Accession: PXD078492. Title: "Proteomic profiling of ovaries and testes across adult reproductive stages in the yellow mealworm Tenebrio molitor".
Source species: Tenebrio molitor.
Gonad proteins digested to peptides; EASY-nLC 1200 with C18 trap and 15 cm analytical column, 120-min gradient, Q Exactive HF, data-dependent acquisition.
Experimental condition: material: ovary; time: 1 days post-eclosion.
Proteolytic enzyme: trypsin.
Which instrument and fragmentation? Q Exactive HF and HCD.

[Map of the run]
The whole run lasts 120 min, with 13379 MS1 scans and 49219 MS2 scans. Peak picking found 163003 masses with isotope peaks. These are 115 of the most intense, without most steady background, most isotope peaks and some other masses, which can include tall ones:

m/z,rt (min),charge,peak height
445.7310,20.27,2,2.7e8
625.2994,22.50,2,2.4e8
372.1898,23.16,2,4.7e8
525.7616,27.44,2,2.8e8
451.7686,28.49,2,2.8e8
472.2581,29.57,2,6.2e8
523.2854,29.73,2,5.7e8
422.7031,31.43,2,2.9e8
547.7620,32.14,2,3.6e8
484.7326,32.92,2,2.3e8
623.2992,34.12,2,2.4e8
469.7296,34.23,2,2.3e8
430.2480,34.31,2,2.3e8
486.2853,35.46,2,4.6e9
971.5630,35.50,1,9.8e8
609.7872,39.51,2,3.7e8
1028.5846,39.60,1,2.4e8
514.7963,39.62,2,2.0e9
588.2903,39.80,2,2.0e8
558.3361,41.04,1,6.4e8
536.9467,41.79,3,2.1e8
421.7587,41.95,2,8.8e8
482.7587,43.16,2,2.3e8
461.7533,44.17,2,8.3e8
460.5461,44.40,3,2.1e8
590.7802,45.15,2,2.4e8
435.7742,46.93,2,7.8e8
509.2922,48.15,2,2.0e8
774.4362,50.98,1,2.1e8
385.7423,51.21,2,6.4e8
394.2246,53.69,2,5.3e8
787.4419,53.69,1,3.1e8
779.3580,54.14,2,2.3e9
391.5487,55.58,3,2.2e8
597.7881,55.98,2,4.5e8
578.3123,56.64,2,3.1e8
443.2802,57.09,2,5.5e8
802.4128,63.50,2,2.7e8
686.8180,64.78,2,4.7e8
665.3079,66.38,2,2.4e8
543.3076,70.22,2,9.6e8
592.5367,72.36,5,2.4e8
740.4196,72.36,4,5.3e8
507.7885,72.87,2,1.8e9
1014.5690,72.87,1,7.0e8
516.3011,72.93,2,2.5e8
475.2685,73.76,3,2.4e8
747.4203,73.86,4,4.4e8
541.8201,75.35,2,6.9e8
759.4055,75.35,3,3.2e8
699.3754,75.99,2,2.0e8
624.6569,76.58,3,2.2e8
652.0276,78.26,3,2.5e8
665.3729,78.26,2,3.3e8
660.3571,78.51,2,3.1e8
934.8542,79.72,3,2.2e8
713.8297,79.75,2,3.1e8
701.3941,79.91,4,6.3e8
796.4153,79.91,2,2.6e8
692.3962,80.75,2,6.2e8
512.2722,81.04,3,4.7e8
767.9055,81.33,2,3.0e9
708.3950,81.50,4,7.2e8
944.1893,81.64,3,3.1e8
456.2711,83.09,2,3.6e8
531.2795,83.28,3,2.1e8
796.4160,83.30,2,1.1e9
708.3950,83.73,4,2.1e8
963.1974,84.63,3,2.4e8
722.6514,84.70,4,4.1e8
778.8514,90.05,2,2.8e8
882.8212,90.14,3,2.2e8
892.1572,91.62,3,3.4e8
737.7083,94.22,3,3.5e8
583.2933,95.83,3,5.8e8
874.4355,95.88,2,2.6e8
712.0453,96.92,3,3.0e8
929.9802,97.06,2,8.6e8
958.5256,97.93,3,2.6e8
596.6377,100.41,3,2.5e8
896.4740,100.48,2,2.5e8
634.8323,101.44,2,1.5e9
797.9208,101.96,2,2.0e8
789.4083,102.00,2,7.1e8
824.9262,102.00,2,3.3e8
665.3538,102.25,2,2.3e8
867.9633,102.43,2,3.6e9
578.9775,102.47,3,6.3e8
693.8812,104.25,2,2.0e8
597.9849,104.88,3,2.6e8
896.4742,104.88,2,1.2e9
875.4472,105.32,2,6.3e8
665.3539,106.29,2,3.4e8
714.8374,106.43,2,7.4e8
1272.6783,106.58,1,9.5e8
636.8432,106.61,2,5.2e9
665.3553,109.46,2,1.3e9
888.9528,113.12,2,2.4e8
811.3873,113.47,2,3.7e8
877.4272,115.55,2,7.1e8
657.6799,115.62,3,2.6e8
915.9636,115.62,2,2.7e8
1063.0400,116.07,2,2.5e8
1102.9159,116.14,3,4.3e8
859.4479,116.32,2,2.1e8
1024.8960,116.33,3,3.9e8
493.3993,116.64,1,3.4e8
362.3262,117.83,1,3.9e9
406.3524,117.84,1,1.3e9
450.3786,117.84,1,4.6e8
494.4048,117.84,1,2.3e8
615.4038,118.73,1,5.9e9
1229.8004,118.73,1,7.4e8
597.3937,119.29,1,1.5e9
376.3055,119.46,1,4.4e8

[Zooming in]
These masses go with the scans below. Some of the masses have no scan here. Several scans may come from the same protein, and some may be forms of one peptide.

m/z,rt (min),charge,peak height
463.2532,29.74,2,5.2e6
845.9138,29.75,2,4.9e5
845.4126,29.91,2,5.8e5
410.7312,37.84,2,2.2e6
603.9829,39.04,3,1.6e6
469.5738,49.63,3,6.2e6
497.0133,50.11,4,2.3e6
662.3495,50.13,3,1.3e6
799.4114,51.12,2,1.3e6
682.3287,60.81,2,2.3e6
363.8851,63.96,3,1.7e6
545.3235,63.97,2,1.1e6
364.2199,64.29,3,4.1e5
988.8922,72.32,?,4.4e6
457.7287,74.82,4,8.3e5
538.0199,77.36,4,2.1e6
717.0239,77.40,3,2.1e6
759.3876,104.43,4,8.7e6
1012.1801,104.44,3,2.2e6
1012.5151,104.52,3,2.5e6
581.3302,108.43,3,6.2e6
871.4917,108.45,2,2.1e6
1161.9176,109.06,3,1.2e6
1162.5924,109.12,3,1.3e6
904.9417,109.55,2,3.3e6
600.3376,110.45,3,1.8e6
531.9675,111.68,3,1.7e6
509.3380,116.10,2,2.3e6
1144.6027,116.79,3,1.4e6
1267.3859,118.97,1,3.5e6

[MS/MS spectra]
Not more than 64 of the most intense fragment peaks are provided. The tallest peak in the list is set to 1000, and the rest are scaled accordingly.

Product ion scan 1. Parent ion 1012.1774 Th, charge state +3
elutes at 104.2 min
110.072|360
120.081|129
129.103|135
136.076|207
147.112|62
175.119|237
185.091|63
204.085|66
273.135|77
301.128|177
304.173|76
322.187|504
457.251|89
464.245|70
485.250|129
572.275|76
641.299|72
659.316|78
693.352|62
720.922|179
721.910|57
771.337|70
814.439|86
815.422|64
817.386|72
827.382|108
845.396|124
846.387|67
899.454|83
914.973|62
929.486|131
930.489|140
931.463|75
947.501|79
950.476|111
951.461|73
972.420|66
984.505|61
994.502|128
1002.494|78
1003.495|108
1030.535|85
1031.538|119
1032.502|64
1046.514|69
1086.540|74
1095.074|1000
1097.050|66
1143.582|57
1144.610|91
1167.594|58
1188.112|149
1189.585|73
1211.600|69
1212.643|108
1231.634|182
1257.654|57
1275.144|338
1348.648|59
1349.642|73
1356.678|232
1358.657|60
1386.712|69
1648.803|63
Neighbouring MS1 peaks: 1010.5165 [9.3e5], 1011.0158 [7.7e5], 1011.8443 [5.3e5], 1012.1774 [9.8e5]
Plausible peptides:
#1 LAHYSSWPYTSQGDVFSPRPELNIIR isolated at M+1: 0.90
Protein: Vitellogenin (GEV33_007113, A0A8J6HJW5)
Assigned peaks: 175.119 is y1, 720.922 is y12(2+), 1095.074 is y19(2+), 1188.112 is y20(2+), 1231.634 is y21(2+), 1275.144 is y22(2+), 1356.678 is y23(2+), 950.476 is y24(3+), 322.187 is b3, 485.250 is b4, 659.316 is b6, 845.396 is b7, 641.299 is b6-18, 827.382 is b7-18, 185.091 is internal SP, 273.135 is internal HY-28, 301.128 is internal HY, 110.072 is immonium H, 120.081 is immonium F, 136.076 is immonium Y

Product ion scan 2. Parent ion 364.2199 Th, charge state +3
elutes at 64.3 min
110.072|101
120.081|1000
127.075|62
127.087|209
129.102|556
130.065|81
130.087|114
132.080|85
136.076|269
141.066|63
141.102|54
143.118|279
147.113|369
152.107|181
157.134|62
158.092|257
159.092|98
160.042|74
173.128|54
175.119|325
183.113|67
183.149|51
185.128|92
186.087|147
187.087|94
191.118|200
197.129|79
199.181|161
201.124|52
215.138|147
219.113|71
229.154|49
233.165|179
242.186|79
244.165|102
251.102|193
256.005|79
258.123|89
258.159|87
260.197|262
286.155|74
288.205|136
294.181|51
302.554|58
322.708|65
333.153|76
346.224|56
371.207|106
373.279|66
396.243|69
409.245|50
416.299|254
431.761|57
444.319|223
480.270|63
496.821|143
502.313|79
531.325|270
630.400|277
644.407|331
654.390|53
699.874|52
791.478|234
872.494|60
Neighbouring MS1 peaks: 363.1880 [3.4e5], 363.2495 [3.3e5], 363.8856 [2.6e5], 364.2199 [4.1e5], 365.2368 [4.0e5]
Plausible peptides:
#1 INAFLDKLR isolated at M+1: 0.99
Protein: Vitellogenin (GEV33_007113, A0A8J6HJW5)
Assigned peaks: 175.119 is y1, 288.205 is y2, 416.299 is y3, 531.325 is y4, 644.407 is y5, 322.708 is y5(2+), 791.478 is y6, 396.243 is y6(2+), 431.761 is y7(2+), 158.092 is y1-17, 480.270 is y8-17(2+), 333.153 is internal NAF, 120.081 is immonium F

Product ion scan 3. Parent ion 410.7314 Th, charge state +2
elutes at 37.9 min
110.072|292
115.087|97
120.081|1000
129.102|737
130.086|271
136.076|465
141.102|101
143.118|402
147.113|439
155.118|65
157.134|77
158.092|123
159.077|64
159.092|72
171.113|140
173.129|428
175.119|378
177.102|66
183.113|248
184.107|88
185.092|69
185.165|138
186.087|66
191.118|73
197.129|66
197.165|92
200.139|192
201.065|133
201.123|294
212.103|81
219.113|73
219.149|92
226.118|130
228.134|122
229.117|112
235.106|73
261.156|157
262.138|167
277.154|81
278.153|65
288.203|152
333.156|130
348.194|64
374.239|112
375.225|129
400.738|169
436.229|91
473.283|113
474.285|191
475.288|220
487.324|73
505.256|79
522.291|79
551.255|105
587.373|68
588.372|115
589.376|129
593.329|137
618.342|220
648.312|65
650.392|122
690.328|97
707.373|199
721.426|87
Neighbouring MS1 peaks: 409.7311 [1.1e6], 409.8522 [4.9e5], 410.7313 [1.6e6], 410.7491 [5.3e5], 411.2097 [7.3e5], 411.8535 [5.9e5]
Plausible peptides:
#1 INAFLDK: 0.95
Protein: Vitellogenin (GEV33_007113, A0A8J6HJW5)
Assigned peaks: 147.113 is y1, 262.138 is y2, 375.225 is y3, 522.291 is y4, 593.329 is y5, 707.373 is y6, 228.134 is b2, 129.102 is y1-18, 130.086 is y1-17, 200.139 is a2, 333.156 is internal NAF, 120.081 is immonium F

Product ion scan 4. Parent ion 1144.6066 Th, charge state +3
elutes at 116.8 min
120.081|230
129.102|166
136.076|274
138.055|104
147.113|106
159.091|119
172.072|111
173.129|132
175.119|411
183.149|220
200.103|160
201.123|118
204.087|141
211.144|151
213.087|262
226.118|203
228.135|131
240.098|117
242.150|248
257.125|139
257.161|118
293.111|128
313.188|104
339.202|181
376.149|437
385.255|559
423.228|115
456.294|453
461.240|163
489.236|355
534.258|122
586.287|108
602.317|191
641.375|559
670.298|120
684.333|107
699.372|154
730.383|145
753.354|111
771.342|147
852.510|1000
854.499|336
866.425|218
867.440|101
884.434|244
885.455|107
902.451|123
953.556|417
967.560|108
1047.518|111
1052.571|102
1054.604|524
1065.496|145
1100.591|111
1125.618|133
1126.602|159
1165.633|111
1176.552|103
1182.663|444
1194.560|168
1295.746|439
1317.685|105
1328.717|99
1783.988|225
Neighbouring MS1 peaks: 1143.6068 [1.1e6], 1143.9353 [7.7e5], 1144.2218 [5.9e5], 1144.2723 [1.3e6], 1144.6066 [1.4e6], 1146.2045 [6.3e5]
Plausible peptides:
#1 TVTGEAETLYEIQPLPDYILQTTPWLAPLR isolated at M+3: 0.90
Protein: Vitellogenin (GEV33_007113, A0A8J6HJW5)
Assigned peaks: 175.119 is y1, 385.255 is y3, 456.294 is y4, 852.510 is y7, 953.556 is y8, 1054.604 is y9, 1182.663 is y10, 1295.746 is y11, 1783.988 is y15, 201.123 is b2, 902.451 is b9, 1194.560 is b11, 1165.633 is y10-17, 670.298 is b7-18, 884.434 is b9-18, 1176.552 is b11-18, 173.129 is a2, 183.149 is internal PL-28, 211.144 is internal PL, 213.087 is internal PD, 226.118 is internal QP, 242.150 is internal IQ, 293.111 is internal YE, 339.202 is internal IQP, 376.149 is internal PDY, 489.236 is internal LPDY, 534.258 is internal YEIQ, 586.287 is internal PLPDY, 602.317 is internal PDYIL, 699.372 is internal PLPDYI, 136.076 is immonium Y, 159.091 is immonium W

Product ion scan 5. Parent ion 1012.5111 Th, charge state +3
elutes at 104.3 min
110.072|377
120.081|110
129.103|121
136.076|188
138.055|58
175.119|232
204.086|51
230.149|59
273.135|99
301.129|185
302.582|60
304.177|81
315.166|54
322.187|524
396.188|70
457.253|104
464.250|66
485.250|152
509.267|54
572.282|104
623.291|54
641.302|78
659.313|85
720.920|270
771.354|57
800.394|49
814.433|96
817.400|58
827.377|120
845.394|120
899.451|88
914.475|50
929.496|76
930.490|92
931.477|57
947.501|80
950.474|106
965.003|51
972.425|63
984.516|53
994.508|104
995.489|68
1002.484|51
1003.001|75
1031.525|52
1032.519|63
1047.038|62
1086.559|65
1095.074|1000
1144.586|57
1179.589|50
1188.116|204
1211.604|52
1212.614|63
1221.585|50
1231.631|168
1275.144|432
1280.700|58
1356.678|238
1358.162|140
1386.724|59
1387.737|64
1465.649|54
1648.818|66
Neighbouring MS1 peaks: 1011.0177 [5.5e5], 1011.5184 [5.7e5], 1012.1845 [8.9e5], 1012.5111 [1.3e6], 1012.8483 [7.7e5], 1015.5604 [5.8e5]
Plausible peptides:
#1 LAHYSSWPYTSQGDVFSPRPELNIIR isolated at M+2: 0.90
Protein: Vitellogenin (GEV33_007113, A0A8J6HJW5)
Assigned peaks: 175.119 is y1, 720.920 is y12(2+), 965.003 is y17(2+), 1095.074 is y19(2+), 1188.116 is y20(2+), 1231.631 is y21(2+), 1275.144 is y22(2+), 1356.678 is y23(2+), 950.474 is y24(3+), 322.187 is b3, 485.250 is b4, 572.282 is b5, 659.313 is b6, 845.394 is b7, 1086.559 is y19-17(2+), 1179.589 is y20-17(2+), 304.177 is b3-18, 641.302 is b6-18, 827.377 is b7-18, 457.253 is a4, 817.400 is a7, 273.135 is internal HY-28, 301.129 is internal HY, 110.072 is immonium H, 120.081 is immonium F, 136.076 is immonium Y

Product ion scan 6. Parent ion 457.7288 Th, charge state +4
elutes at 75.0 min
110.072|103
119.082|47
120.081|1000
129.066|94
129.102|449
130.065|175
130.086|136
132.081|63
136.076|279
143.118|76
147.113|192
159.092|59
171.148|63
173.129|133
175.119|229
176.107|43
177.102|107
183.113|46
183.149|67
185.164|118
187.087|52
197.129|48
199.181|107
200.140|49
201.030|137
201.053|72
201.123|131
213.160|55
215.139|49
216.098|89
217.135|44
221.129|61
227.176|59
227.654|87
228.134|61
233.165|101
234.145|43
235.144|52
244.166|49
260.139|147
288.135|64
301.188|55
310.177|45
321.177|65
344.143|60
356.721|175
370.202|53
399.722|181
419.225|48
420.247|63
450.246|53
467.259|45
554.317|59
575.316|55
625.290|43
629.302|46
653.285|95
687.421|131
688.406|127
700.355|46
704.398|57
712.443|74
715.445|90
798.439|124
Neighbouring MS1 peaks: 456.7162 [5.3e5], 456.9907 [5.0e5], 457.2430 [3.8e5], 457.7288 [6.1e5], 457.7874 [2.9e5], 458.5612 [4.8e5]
Plausible peptides:
#1 SQSQFGFFTPFNHKR: 0.90
Protein: Vitellogenin (GEV33_007113, A0A8J6HJW5)
Assigned peaks: 175.119 is y1, 554.317 is y4, 798.439 is y6, 399.722 is y6(2+), 450.246 is y7(2+), 216.098 is b2, 110.072 is immonium H, 120.081 is immonium F

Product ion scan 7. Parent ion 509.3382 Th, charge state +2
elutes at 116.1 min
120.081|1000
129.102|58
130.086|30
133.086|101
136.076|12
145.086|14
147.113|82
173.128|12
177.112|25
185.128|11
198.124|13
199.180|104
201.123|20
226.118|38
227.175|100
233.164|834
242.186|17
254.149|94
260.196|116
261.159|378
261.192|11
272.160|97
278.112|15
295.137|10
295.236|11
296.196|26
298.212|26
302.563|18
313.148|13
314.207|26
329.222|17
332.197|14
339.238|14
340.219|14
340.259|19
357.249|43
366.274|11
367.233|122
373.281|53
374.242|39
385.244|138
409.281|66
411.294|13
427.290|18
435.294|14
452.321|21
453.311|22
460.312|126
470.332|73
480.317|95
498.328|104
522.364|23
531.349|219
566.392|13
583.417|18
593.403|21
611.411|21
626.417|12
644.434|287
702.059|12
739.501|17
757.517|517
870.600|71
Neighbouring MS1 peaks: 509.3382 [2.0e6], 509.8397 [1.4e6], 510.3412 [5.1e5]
Plausible peptides:
#1 FLLLASLLK: 0.99
Protein: Vitellogenin (GEV33_007113, A0A8J6HJW5)
Assigned peaks: 147.113 is y1, 260.196 is y2, 373.281 is y3, 460.312 is y4, 531.349 is y5, 644.434 is y6, 757.517 is y7, 870.600 is y8, 261.159 is b2, 374.242 is b3, 129.102 is y1-18, 130.086 is y1-17, 242.186 is y2-18, 626.417 is y6-18, 314.207 is y6-17(2+), 739.501 is y7-18, 427.290 is y8-17(2+), 233.164 is a2, 173.128 is internal SL-28, 185.128 is internal LA, 199.180 is internal LL-28, 201.123 is internal SL, 227.175 is internal LL, 254.149 is internal LAS-18, 272.160 is internal LAS, 298.212 is internal LLA, 340.259 is internal LLL, 385.244 is internal LLAS, 411.294 is internal LLLA, 120.081 is immonium F

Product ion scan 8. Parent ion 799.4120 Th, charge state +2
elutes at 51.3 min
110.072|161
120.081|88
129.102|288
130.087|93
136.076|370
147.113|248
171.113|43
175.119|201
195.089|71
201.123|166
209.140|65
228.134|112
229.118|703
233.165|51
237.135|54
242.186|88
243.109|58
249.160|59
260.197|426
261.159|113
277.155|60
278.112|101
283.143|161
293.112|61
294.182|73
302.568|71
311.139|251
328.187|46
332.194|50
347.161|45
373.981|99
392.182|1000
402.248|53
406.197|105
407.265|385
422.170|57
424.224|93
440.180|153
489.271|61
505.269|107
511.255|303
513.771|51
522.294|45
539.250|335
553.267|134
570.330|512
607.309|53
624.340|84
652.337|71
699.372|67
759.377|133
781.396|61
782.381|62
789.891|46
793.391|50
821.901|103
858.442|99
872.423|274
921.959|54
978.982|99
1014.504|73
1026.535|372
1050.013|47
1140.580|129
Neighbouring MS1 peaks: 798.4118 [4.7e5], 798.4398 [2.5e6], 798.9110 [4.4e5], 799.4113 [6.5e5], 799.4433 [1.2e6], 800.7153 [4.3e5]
Plausible peptides:
#1 VEVQNPAVNQDNIR isolated at M+2: 0.99
Protein: Vitellogenin (GEV33_007113, A0A8J6HJW5)
Assigned peaks: 175.119 is y1, 402.248 is y3, 759.377 is y6, 858.442 is y7, 1026.535 is y9, 513.771 is y9(2+), 1140.580 is y10, 229.118 is b2, 328.187 is b3, 553.267 is b5-17, 201.123 is a2, 789.891 is p-17(2+), 283.143 is internal NPA

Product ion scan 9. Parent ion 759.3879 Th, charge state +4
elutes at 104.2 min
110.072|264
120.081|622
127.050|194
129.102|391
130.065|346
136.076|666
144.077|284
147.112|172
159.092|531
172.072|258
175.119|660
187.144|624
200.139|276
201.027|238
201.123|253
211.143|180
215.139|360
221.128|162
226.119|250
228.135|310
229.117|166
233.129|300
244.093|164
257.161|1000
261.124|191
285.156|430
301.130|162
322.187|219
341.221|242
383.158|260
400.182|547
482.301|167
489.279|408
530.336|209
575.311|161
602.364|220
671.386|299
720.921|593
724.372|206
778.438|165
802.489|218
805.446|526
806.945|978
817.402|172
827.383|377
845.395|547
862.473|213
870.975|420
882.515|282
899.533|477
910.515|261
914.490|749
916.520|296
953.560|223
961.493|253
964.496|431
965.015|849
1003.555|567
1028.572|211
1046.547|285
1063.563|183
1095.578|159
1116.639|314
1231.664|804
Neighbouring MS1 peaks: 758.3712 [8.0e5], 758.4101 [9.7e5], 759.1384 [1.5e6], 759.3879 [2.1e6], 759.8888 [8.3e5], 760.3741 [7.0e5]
Plausible peptides:
#1 LAHYSSWPYTSQGDVFSPRPELNIIR isolated at M+1: 0.90
Protein: Vitellogenin (GEV33_007113, A0A8J6HJW5)
Assigned peaks: 175.119 is y1, 671.386 is y11(2+), 720.921 is y12(2+), 778.438 is y13(2+), 806.945 is y14(2+), 870.975 is y15(2+), 914.490 is y16(2+), 965.015 is y17(2+), 1046.547 is y18(2+), 322.187 is b3, 845.395 is b7, 827.383 is b7-18, 817.402 is a7, 341.221 is internal LNI, 400.182 is internal QGDV, 110.072 is immonium H, 120.081 is immonium F, 136.076 is immonium Y, 159.092 is immonium W

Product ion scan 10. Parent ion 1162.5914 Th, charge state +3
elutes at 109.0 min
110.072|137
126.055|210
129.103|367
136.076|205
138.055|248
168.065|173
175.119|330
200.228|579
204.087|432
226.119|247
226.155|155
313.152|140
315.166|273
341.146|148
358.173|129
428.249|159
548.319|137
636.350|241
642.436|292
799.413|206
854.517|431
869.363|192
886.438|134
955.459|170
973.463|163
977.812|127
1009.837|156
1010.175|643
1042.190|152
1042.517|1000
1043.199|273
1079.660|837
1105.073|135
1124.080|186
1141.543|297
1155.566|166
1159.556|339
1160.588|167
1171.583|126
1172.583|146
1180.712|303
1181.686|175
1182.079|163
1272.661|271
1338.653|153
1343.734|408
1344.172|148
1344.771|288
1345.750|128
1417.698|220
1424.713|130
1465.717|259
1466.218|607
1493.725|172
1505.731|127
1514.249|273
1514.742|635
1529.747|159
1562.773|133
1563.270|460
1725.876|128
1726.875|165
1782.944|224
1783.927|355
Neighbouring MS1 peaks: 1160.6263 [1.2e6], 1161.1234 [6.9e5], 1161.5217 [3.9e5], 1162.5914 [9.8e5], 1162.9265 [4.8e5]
Plausible peptides:
#1 SVQLAHYSSWPYTTQYDIYTPKPDIQIIR isolated at M+2: 0.90
Protein: Vitellogenin (GEV33_007113, A0A8J6HJW5)
Assigned peaks: 175.119 is y1, 642.436 is y5, 854.517 is y7, 1079.660 is y9, 1180.712 is y10, 1424.713 is y23(2+), 315.166 is b3, 428.249 is b4, 636.350 is b6, 799.413 is b7, 886.438 is b8, 973.463 is b9, 1159.556 is b10, 955.459 is b9-18, 1141.543 is b10-18, 110.072 is immonium H, 136.076 is immonium Y

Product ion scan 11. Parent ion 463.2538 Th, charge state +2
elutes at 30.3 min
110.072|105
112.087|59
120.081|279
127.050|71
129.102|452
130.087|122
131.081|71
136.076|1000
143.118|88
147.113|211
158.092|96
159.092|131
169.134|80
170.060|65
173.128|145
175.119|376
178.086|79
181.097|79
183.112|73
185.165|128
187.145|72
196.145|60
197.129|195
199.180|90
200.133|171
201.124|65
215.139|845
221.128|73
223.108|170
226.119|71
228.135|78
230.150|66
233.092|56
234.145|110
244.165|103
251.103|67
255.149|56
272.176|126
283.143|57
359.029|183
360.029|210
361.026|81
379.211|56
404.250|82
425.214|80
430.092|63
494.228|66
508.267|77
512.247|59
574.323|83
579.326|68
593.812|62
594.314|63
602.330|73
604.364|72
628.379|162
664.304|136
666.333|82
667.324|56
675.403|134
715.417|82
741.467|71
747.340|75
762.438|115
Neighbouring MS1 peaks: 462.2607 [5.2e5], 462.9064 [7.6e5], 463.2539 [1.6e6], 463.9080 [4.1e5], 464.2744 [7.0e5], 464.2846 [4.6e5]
Plausible peptides:
#1 YSATVGISK: 0.99
Protein: Vitellogenin (GEV33_007113, A0A8J6HJW5)
Assigned peaks: 147.113 is y1, 234.145 is y2, 404.250 is y4, 604.364 is y6, 675.403 is y7, 762.438 is y8, 251.103 is b2, 129.102 is y1-18, 130.087 is y1-17, 233.092 is b2-18, 223.108 is a2, 136.076 is immonium Y

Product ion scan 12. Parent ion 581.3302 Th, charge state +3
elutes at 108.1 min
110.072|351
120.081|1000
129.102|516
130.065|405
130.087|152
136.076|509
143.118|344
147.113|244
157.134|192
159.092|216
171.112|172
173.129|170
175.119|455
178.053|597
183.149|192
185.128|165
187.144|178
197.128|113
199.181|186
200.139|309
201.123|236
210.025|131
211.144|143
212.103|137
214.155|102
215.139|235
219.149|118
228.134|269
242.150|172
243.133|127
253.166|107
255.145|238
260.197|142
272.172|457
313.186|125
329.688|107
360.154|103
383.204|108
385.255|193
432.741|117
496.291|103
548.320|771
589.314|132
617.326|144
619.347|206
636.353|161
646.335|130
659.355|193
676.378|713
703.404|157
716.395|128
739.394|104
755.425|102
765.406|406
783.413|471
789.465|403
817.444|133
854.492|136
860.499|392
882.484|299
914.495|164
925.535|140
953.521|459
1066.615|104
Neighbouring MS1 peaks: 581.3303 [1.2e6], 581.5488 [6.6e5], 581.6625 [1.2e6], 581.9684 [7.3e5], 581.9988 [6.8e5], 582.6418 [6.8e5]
Plausible peptides:
#1 LRPEWTVALQYIPR: 0.99
Protein: Vitellogenin (GEV33_007113, A0A8J6HJW5)
Assigned peaks: 175.119 is y1, 272.172 is y2, 385.255 is y3, 548.320 is y4, 676.378 is y5, 789.465 is y6, 860.499 is y7, 496.291 is b4, 783.413 is b6, 882.484 is b7, 953.521 is b8, 255.145 is y2-17, 659.355 is y5-17, 253.166 is b2-17, 765.406 is b6-18, 383.204 is b6-18(2+), 432.741 is b7-18(2+), 755.425 is a6, 854.492 is a7, 143.118 is internal VA-28, 157.134 is internal AL-28, 171.112 is internal VA, 173.129 is internal TV-28, 183.149 is internal IP-28, 185.128 is internal AL, 201.123 is internal TV, 211.144 is internal IP, 214.155 is internal LQ-28, 242.150 is internal LQ, 313.186 is internal ALQ, 136.076 is immonium Y, 159.092 is immonium W

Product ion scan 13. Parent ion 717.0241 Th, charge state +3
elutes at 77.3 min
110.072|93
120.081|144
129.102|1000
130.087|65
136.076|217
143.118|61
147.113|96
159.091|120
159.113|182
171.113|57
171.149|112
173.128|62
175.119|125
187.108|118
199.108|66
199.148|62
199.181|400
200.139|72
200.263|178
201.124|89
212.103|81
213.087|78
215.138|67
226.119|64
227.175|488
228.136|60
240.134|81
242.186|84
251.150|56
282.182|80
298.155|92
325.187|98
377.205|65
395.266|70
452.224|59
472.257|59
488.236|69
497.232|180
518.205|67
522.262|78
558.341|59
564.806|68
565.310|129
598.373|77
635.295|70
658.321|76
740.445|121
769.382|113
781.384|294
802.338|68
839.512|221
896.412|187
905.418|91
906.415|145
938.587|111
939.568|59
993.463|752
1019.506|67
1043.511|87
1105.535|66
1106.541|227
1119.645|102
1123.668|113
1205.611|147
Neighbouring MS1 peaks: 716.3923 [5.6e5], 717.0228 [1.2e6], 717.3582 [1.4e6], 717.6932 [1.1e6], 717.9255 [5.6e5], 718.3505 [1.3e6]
Plausible peptides:
#1 LKDDWKQEIPDSELNYR: 0.99
Protein: Vitellogenin (GEV33_007113, A0A8J6HJW5)
Assigned peaks: 175.119 is y1, 452.224 is y3, 565.310 is y4, 781.384 is y6, 896.412 is y7, 993.463 is y8, 497.232 is y8(2+), 1106.541 is y9, 242.186 is b2, 658.321 is b5, 1043.511 is b8, 522.262 is b8(2+), 488.236 is y8-18(2+), 769.382 is b6-17, 136.076 is immonium Y, 159.091 is immonium W

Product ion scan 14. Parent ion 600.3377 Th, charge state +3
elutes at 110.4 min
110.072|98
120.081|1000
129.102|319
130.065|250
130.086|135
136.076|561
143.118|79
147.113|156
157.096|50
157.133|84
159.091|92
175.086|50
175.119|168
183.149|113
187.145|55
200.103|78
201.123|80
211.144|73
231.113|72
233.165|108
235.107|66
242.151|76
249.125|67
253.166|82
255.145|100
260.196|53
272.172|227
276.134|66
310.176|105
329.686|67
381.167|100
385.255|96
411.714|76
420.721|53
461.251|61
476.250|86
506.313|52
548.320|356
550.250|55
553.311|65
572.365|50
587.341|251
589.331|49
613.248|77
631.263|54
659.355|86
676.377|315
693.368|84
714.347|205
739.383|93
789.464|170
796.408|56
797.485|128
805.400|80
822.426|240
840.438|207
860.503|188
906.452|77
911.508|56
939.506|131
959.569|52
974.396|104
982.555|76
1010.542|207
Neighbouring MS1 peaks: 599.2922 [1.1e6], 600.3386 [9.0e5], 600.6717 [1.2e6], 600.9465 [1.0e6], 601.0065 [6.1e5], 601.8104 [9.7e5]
Plausible peptides:
#1 LRPE[Carbamidomethyl]WTVALQYIPR: 0.50
#2 [Carbamidomethyl]-LRPEWTVALQYIPR: 0.15
Protein: Vitellogenin (GEV33_007113, A0A8J6HJW5), if the peptide is right
Assigned peaks, assuming the first: 175.119 is y1, 272.172 is y2, 385.255 is y3, 548.320 is y4, 676.377 is y5, 789.464 is y6, 860.503 is y7, 959.569 is y8, 553.311 is b4, 739.383 is b5, 840.438 is b6, 420.721 is b6(2+), 939.506 is b7, 1010.542 is b8, 255.145 is y2-17, 659.355 is y5-17, 253.166 is b2-17, 822.426 is b6-18, 411.714 is b6-18(2+), 461.251 is b7-18(2+), 911.508 is a7, 183.149 is internal IP-28, 201.123 is internal TV, 211.144 is internal IP, 242.151 is internal LQ, 476.250 is internal ALQY, 136.076 is immonium Y, 159.091 is immonium W

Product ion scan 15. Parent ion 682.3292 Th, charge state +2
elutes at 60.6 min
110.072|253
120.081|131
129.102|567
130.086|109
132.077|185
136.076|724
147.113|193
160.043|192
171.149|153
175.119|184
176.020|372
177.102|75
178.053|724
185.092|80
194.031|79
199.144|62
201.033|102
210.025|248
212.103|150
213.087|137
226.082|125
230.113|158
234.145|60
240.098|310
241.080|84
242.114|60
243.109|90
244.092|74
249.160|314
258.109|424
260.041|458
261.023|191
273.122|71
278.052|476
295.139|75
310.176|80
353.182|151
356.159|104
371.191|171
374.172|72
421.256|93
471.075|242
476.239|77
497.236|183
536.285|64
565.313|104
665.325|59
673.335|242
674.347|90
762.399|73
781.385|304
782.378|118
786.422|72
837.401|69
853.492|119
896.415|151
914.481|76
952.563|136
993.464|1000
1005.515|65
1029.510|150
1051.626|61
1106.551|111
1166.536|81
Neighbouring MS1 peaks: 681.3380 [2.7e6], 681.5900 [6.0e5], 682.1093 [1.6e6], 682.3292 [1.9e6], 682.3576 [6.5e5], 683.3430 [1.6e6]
Against scan 13, the neutral mass is about 785.41 Da lighter. Shared peaks include scan 13's y1, y4, y6, y7, y8, y8(2+) and y9. Shifted by that mass: scan 13's b8 to 258.109 (b2 here).
Plausible peptides:
#1 QEIPDSELNYR: 0.99
Protein: Vitellogenin (GEV33_007113, A0A8J6HJW5)
Assigned peaks: 175.119 is y1, 565.313 is y4, 781.385 is y6, 896.415 is y7, 993.464 is y8, 497.236 is y8(2+), 1106.551 is y9, 258.109 is b2, 371.191 is b3, 240.098 is b2-18, 241.080 is b2-17, 353.182 is b3-18, 230.113 is a2, 136.076 is immonium Y

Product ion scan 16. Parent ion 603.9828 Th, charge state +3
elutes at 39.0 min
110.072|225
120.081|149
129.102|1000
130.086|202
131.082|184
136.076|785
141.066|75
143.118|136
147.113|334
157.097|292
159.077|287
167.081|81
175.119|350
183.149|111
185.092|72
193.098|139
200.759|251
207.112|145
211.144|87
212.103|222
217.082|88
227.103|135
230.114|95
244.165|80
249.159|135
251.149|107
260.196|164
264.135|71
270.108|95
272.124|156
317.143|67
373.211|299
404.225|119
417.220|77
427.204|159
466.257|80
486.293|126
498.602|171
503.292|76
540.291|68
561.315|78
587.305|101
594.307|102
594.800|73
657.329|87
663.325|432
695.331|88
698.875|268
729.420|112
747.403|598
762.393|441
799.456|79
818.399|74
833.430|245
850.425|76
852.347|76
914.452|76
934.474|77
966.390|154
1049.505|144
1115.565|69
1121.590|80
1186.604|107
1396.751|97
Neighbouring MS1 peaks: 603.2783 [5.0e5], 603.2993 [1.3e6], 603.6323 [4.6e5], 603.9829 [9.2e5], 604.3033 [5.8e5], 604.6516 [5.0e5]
Plausible peptides:
#1 ASASPPIASNDGLQKPEK: 0.99
Protein: Vitellogenin (GEV33_007113, A0A8J6HJW5)
Assigned peaks: 147.113 is y1, 373.211 is y3, 799.456 is y7, 1115.565 is y10, 1186.604 is y11, 1396.751 is y13, 698.875 is y13(2+), 747.403 is y14(2+), 159.077 is b2, 230.114 is b3, 317.143 is b4, 129.102 is y1-18, 130.086 is y1-17, 141.066 is b2-18, 212.103 is b3-18, 131.082 is a2

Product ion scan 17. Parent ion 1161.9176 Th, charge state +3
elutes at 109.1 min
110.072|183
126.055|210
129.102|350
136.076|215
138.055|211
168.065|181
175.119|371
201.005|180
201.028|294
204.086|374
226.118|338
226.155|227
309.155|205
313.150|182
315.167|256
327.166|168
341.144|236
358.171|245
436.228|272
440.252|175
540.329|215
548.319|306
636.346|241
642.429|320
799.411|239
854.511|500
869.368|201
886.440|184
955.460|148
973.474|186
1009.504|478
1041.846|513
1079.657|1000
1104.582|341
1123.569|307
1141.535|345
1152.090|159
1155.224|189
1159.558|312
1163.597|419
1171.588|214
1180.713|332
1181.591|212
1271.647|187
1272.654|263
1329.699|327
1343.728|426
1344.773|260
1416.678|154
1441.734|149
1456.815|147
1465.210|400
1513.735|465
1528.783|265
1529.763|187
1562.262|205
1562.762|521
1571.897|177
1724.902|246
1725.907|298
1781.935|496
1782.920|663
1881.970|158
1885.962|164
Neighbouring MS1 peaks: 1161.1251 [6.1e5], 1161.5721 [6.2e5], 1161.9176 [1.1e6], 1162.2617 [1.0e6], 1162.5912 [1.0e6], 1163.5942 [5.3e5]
Plausible peptides:
#1 SVQLAHYSSWPYTTQYDIYTPKPDIQIIR: 0.90
Protein: Vitellogenin (GEV33_007113, A0A8J6HJW5)
Assigned peaks: 175.119 is y1, 642.429 is y5, 854.511 is y7, 1079.657 is y9, 540.329 is y9(2+), 1180.713 is y10, 1571.897 is y13, 1528.783 is y25(2+), 315.167 is b3, 636.346 is b6, 799.411 is b7, 886.440 is b8, 973.474 is b9, 1159.558 is b10, 955.460 is b9-18, 1141.535 is b10-18, 110.072 is immonium H, 136.076 is immonium Y

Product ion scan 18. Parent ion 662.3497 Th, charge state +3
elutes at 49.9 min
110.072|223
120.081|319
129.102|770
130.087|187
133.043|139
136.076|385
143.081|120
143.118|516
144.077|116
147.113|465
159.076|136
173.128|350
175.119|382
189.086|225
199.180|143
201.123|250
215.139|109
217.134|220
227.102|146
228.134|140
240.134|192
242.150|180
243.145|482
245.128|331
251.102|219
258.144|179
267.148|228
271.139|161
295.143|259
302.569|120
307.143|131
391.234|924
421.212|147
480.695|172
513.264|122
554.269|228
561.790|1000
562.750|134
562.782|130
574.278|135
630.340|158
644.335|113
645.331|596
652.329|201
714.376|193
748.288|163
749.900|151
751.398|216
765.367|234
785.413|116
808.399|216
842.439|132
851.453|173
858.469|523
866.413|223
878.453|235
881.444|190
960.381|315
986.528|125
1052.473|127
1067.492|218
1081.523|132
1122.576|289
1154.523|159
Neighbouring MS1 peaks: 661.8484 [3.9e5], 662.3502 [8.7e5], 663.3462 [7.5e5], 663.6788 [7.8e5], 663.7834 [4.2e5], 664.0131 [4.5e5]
Plausible peptides:
#1 STINAAAELQQPQHAHLR: 0.90
Protein: Vitellogenin (GEV33_007113, A0A8J6HJW5)
Assigned peaks: 175.119 is y1, 858.469 is y7, 986.528 is y8, 714.376 is y12(2+), 749.900 is y13(2+), 785.413 is y14(2+), 842.439 is y15(2+), 189.086 is b2, 110.072 is immonium H

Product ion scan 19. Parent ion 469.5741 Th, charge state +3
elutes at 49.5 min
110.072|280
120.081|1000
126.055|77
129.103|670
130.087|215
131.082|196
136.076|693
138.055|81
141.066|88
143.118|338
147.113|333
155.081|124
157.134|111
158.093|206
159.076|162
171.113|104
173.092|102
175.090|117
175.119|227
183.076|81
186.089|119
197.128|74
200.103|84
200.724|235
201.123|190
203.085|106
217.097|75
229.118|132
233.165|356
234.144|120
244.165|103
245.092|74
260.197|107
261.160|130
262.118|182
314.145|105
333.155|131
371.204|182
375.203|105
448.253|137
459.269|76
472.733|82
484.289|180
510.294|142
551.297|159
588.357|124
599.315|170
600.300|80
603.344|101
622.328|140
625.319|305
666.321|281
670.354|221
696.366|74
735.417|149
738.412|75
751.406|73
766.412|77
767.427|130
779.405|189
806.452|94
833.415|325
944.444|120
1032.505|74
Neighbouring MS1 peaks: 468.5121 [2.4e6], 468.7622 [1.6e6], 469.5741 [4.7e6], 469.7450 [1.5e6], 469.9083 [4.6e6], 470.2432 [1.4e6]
Plausible peptides:
#1 IFNAQYADLHSK: 0.99
Protein: Vitellogenin (GEV33_007113, A0A8J6HJW5)
Assigned peaks: 147.113 is y1, 234.144 is y2, 371.204 is y3, 484.289 is y4, 599.315 is y5, 670.354 is y6, 833.415 is y7, 1032.505 is y9, 261.160 is b2, 375.203 is b3, 129.103 is y1-18, 130.087 is y1-17, 944.444 is y8-17, 472.733 is y8-17(2+), 233.165 is a2, 158.093 is internal NA-28, 186.089 is internal NA, 200.103 is internal AQ, 201.123 is internal DL-28, 229.118 is internal DL, 262.118 is internal FN, 314.145 is internal NAQ, 333.155 is internal FNA, 110.072 is immonium H, 120.081 is immonium F, 136.076 is immonium Y

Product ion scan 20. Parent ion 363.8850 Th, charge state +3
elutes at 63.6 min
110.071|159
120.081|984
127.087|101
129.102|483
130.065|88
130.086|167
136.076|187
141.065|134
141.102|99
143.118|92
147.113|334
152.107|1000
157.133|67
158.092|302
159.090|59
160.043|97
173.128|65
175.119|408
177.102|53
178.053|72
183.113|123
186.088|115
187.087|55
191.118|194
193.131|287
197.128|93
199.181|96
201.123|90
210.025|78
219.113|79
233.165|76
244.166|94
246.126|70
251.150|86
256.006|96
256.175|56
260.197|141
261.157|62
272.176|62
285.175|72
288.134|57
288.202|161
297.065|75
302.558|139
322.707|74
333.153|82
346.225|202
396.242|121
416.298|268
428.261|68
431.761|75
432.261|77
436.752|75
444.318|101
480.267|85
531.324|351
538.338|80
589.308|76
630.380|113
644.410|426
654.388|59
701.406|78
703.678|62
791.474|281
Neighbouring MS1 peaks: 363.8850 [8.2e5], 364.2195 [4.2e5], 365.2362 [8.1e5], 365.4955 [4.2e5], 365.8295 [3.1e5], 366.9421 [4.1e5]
Against scan 3, the neutral mass is about 269.18 Da heavier. Moved by the same mass: that scan's y1 to 416.298 (y3 here), y2 to 531.324 (y4 here), y3 to 644.410 (y5 here), y4 to 791.474 (y6 here).
Plausible peptides:
#1 INAFLDKLR: 0.99
Protein: Vitellogenin (GEV33_007113, A0A8J6HJW5)
Assigned peaks: 175.119 is y1, 288.202 is y2, 416.298 is y3, 531.324 is y4, 644.410 is y5, 322.707 is y5(2+), 791.474 is y6, 396.242 is y6(2+), 431.761 is y7(2+), 158.092 is y1-17, 480.267 is y8-17(2+), 333.153 is internal NAF, 120.081 is immonium F, 432.261 is y7(2+) isotope

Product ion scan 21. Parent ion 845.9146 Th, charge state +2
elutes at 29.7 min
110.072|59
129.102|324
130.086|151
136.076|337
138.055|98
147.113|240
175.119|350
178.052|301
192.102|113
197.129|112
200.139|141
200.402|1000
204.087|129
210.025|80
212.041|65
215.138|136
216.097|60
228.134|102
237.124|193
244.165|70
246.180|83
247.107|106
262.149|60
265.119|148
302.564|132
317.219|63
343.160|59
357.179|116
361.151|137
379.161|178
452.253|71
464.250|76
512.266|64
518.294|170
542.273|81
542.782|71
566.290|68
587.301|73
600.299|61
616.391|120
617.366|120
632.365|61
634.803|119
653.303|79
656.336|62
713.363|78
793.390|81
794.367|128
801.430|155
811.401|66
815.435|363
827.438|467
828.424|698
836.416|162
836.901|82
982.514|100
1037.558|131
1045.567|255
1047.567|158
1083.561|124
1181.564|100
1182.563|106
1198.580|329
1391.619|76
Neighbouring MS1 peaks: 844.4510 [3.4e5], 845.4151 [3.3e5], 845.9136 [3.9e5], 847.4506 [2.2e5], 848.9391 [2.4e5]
Plausible peptides:
#1 YTNIDTNNHVNSAVK isolated at M+1: 0.99
Protein: Vitellogenin (GEV33_007113, A0A8J6HJW5)
Assigned peaks: 147.113 is y1, 246.180 is y2, 317.219 is y3, 518.294 is y5, 617.366 is y6, 982.514 is y9, 1083.561 is y10, 542.273 is y10(2+), 1198.580 is y11, 656.336 is y12(2+), 713.363 is y13(2+), 265.119 is b2, 379.161 is b3, 129.102 is y1-18, 130.086 is y1-17, 1181.564 is y11-17, 247.107 is b2-18, 361.151 is b3-18, 237.124 is a2, 836.416 is p-18(2+), 836.901 is p-17(2+), 343.160 is internal NID, 110.072 is immonium H, 136.076 is immonium Y, 1182.563 is y11-17 isotope

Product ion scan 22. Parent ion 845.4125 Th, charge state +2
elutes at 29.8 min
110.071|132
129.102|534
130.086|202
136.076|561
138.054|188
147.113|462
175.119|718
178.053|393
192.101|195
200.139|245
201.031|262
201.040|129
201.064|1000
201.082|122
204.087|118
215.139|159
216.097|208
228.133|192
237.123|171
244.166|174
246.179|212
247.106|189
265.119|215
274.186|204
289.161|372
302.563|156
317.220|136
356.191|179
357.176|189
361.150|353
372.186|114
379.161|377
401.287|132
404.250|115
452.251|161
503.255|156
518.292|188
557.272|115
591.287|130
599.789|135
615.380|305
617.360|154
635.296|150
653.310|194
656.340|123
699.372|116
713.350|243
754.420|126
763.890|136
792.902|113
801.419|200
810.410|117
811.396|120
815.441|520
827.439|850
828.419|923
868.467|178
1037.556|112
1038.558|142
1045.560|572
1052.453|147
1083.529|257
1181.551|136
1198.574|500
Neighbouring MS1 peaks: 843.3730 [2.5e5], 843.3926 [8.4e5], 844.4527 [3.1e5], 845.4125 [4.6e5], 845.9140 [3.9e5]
Plausible peptides:
#1 YTNIDTNNHVNSAVK: 0.99
Protein: Vitellogenin (GEV33_007113, A0A8J6HJW5)
Assigned peaks: 147.113 is y1, 246.179 is y2, 317.220 is y3, 404.250 is y4, 518.292 is y5, 617.360 is y6, 754.420 is y7, 868.467 is y8, 1198.574 is y11, 599.789 is y11(2+), 656.340 is y12(2+), 713.350 is y13(2+), 763.890 is y14(2+), 265.119 is b2, 379.161 is b3, 129.102 is y1-18, 130.086 is y1-17, 1181.551 is y11-17, 591.287 is y11-17(2+), 247.106 is b2-18, 361.150 is b3-18, 237.123 is a2, 372.186 is internal VNSA, 110.071 is immonium H, 136.076 is immonium Y

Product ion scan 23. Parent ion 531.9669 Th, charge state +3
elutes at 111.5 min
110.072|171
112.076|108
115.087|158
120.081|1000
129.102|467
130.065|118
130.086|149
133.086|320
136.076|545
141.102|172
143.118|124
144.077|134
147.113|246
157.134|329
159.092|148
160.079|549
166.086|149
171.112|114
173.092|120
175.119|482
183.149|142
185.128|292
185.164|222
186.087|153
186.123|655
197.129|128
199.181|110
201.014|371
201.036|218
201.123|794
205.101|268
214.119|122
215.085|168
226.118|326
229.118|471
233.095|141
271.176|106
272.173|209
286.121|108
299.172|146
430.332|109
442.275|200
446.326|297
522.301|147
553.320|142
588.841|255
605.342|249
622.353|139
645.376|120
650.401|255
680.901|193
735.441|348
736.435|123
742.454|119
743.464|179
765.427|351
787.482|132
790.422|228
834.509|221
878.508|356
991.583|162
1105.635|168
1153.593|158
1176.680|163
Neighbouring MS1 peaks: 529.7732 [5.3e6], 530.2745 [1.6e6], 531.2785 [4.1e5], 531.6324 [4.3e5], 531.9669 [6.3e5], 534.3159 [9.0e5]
Plausible peptides:
#1 MTALANLLDKFTVR isolated at M+1: 0.99
Protein: Vitellogenin (GEV33_007113, A0A8J6HJW5)
Assigned peaks: 175.119 is y1, 522.301 is y4, 650.401 is y5, 765.427 is y6, 878.508 is y7, 991.583 is y8, 1105.635 is y9, 553.320 is y9(2+), 1176.680 is y10, 588.841 is y10(2+), 645.376 is y11(2+), 680.901 is y12(2+), 233.095 is b2, 215.085 is b2-18, 286.121 is b3-18, 205.101 is a2, 299.172 is internal LAN, 120.081 is immonium F

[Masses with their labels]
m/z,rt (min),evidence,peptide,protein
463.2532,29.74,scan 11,YSATVGISK,Vitellogenin (A0A8J6HJW5)
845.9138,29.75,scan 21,YTNIDTNNHVNSAVK isolated at M+1,Vitellogenin (A0A8J6HJW5)
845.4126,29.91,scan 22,YTNIDTNNHVNSAVK,Vitellogenin (A0A8J6HJW5)
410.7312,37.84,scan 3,INAFLDK,Vitellogenin (A0A8J6HJW5)
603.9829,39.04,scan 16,ASASPPIASNDGLQKPEK,Vitellogenin (A0A8J6HJW5)
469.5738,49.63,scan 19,IFNAQYADLHSK,Vitellogenin (A0A8J6HJW5)
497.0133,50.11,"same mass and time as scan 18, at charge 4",STINAAAELQQPQHAHLR,Vitellogenin (A0A8J6HJW5)
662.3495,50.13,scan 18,STINAAAELQQPQHAHLR,Vitellogenin (A0A8J6HJW5)
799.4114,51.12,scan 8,VEVQNPAVNQDNIR isolated at M+2,Vitellogenin (A0A8J6HJW5)
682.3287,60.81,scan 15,QEIPDSELNYR,Vitellogenin (A0A8J6HJW5)
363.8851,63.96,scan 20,INAFLDKLR,Vitellogenin (A0A8J6HJW5)
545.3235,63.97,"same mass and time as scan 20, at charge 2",INAFLDKLR,Vitellogenin (A0A8J6HJW5)
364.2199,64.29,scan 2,INAFLDKLR isolated at M+1,Vitellogenin (A0A8J6HJW5)
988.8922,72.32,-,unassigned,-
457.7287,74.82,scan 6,SQSQFGFFTPFNHKR,Vitellogenin (A0A8J6HJW5)
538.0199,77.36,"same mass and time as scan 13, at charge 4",LKDDWKQEIPDSELNYR,Vitellogenin (A0A8J6HJW5)
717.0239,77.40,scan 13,LKDDWKQEIPDSELNYR,Vitellogenin (A0A8J6HJW5)
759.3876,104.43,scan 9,LAHYSSWPYTSQGDVFSPRPELNIIR isolated at M+1,Vitellogenin (A0A8J6HJW5)
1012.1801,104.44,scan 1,LAHYSSWPYTSQGDVFSPRPELNIIR isolated at M+1,Vitellogenin (A0A8J6HJW5)
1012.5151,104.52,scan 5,LAHYSSWPYTSQGDVFSPRPELNIIR isolated at M+2,Vitellogenin (A0A8J6HJW5)
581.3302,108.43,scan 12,LRPEWTVALQYIPR,Vitellogenin (A0A8J6HJW5)
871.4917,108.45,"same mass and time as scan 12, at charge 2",LRPEWTVALQYIPR,Vitellogenin (A0A8J6HJW5)
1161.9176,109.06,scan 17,SVQLAHYSSWPYTTQYDIYTPKPDIQIIR,Vitellogenin (A0A8J6HJW5)
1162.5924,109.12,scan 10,SVQLAHYSSWPYTTQYDIYTPKPDIQIIR isolated at M+2,Vitellogenin (A0A8J6HJW5)
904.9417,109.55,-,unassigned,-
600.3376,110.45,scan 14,LRPE[Carbamidomethyl]WTVALQYIPR (only a guess),"Vitellogenin (A0A8J6HJW5), if the peptide is right"
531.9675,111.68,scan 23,MTALANLLDKFTVR isolated at M+1,Vitellogenin (A0A8J6HJW5)
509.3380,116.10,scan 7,FLLLASLLK,Vitellogenin (A0A8J6HJW5)
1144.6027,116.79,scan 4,TVTGEAETLYEIQPLPDYILQTTPWLAPLR isolated at M+3,Vitellogenin (A0A8J6HJW5)
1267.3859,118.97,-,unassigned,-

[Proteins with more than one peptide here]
- Scans 1, 2, 3, 4, 5, 6, 7, 8, 9, 10, 11, 12, 13, 15, 16, 17, 18, 19, 20, 21, 22 and 23: 17 peptides of Vitellogenin (GEV33_007113, A0A8J6HJW5). These scans cover residues 1045-1084, 1210-1218, 1243-1251, 1361-1374, 1500-1513, 1875-1903, 1978-2007, 2247-2255, 2512-2544, 2756-2773, 2788-2802 and 2842-2870 of its 3576 residues. Scan 14 may belong here too.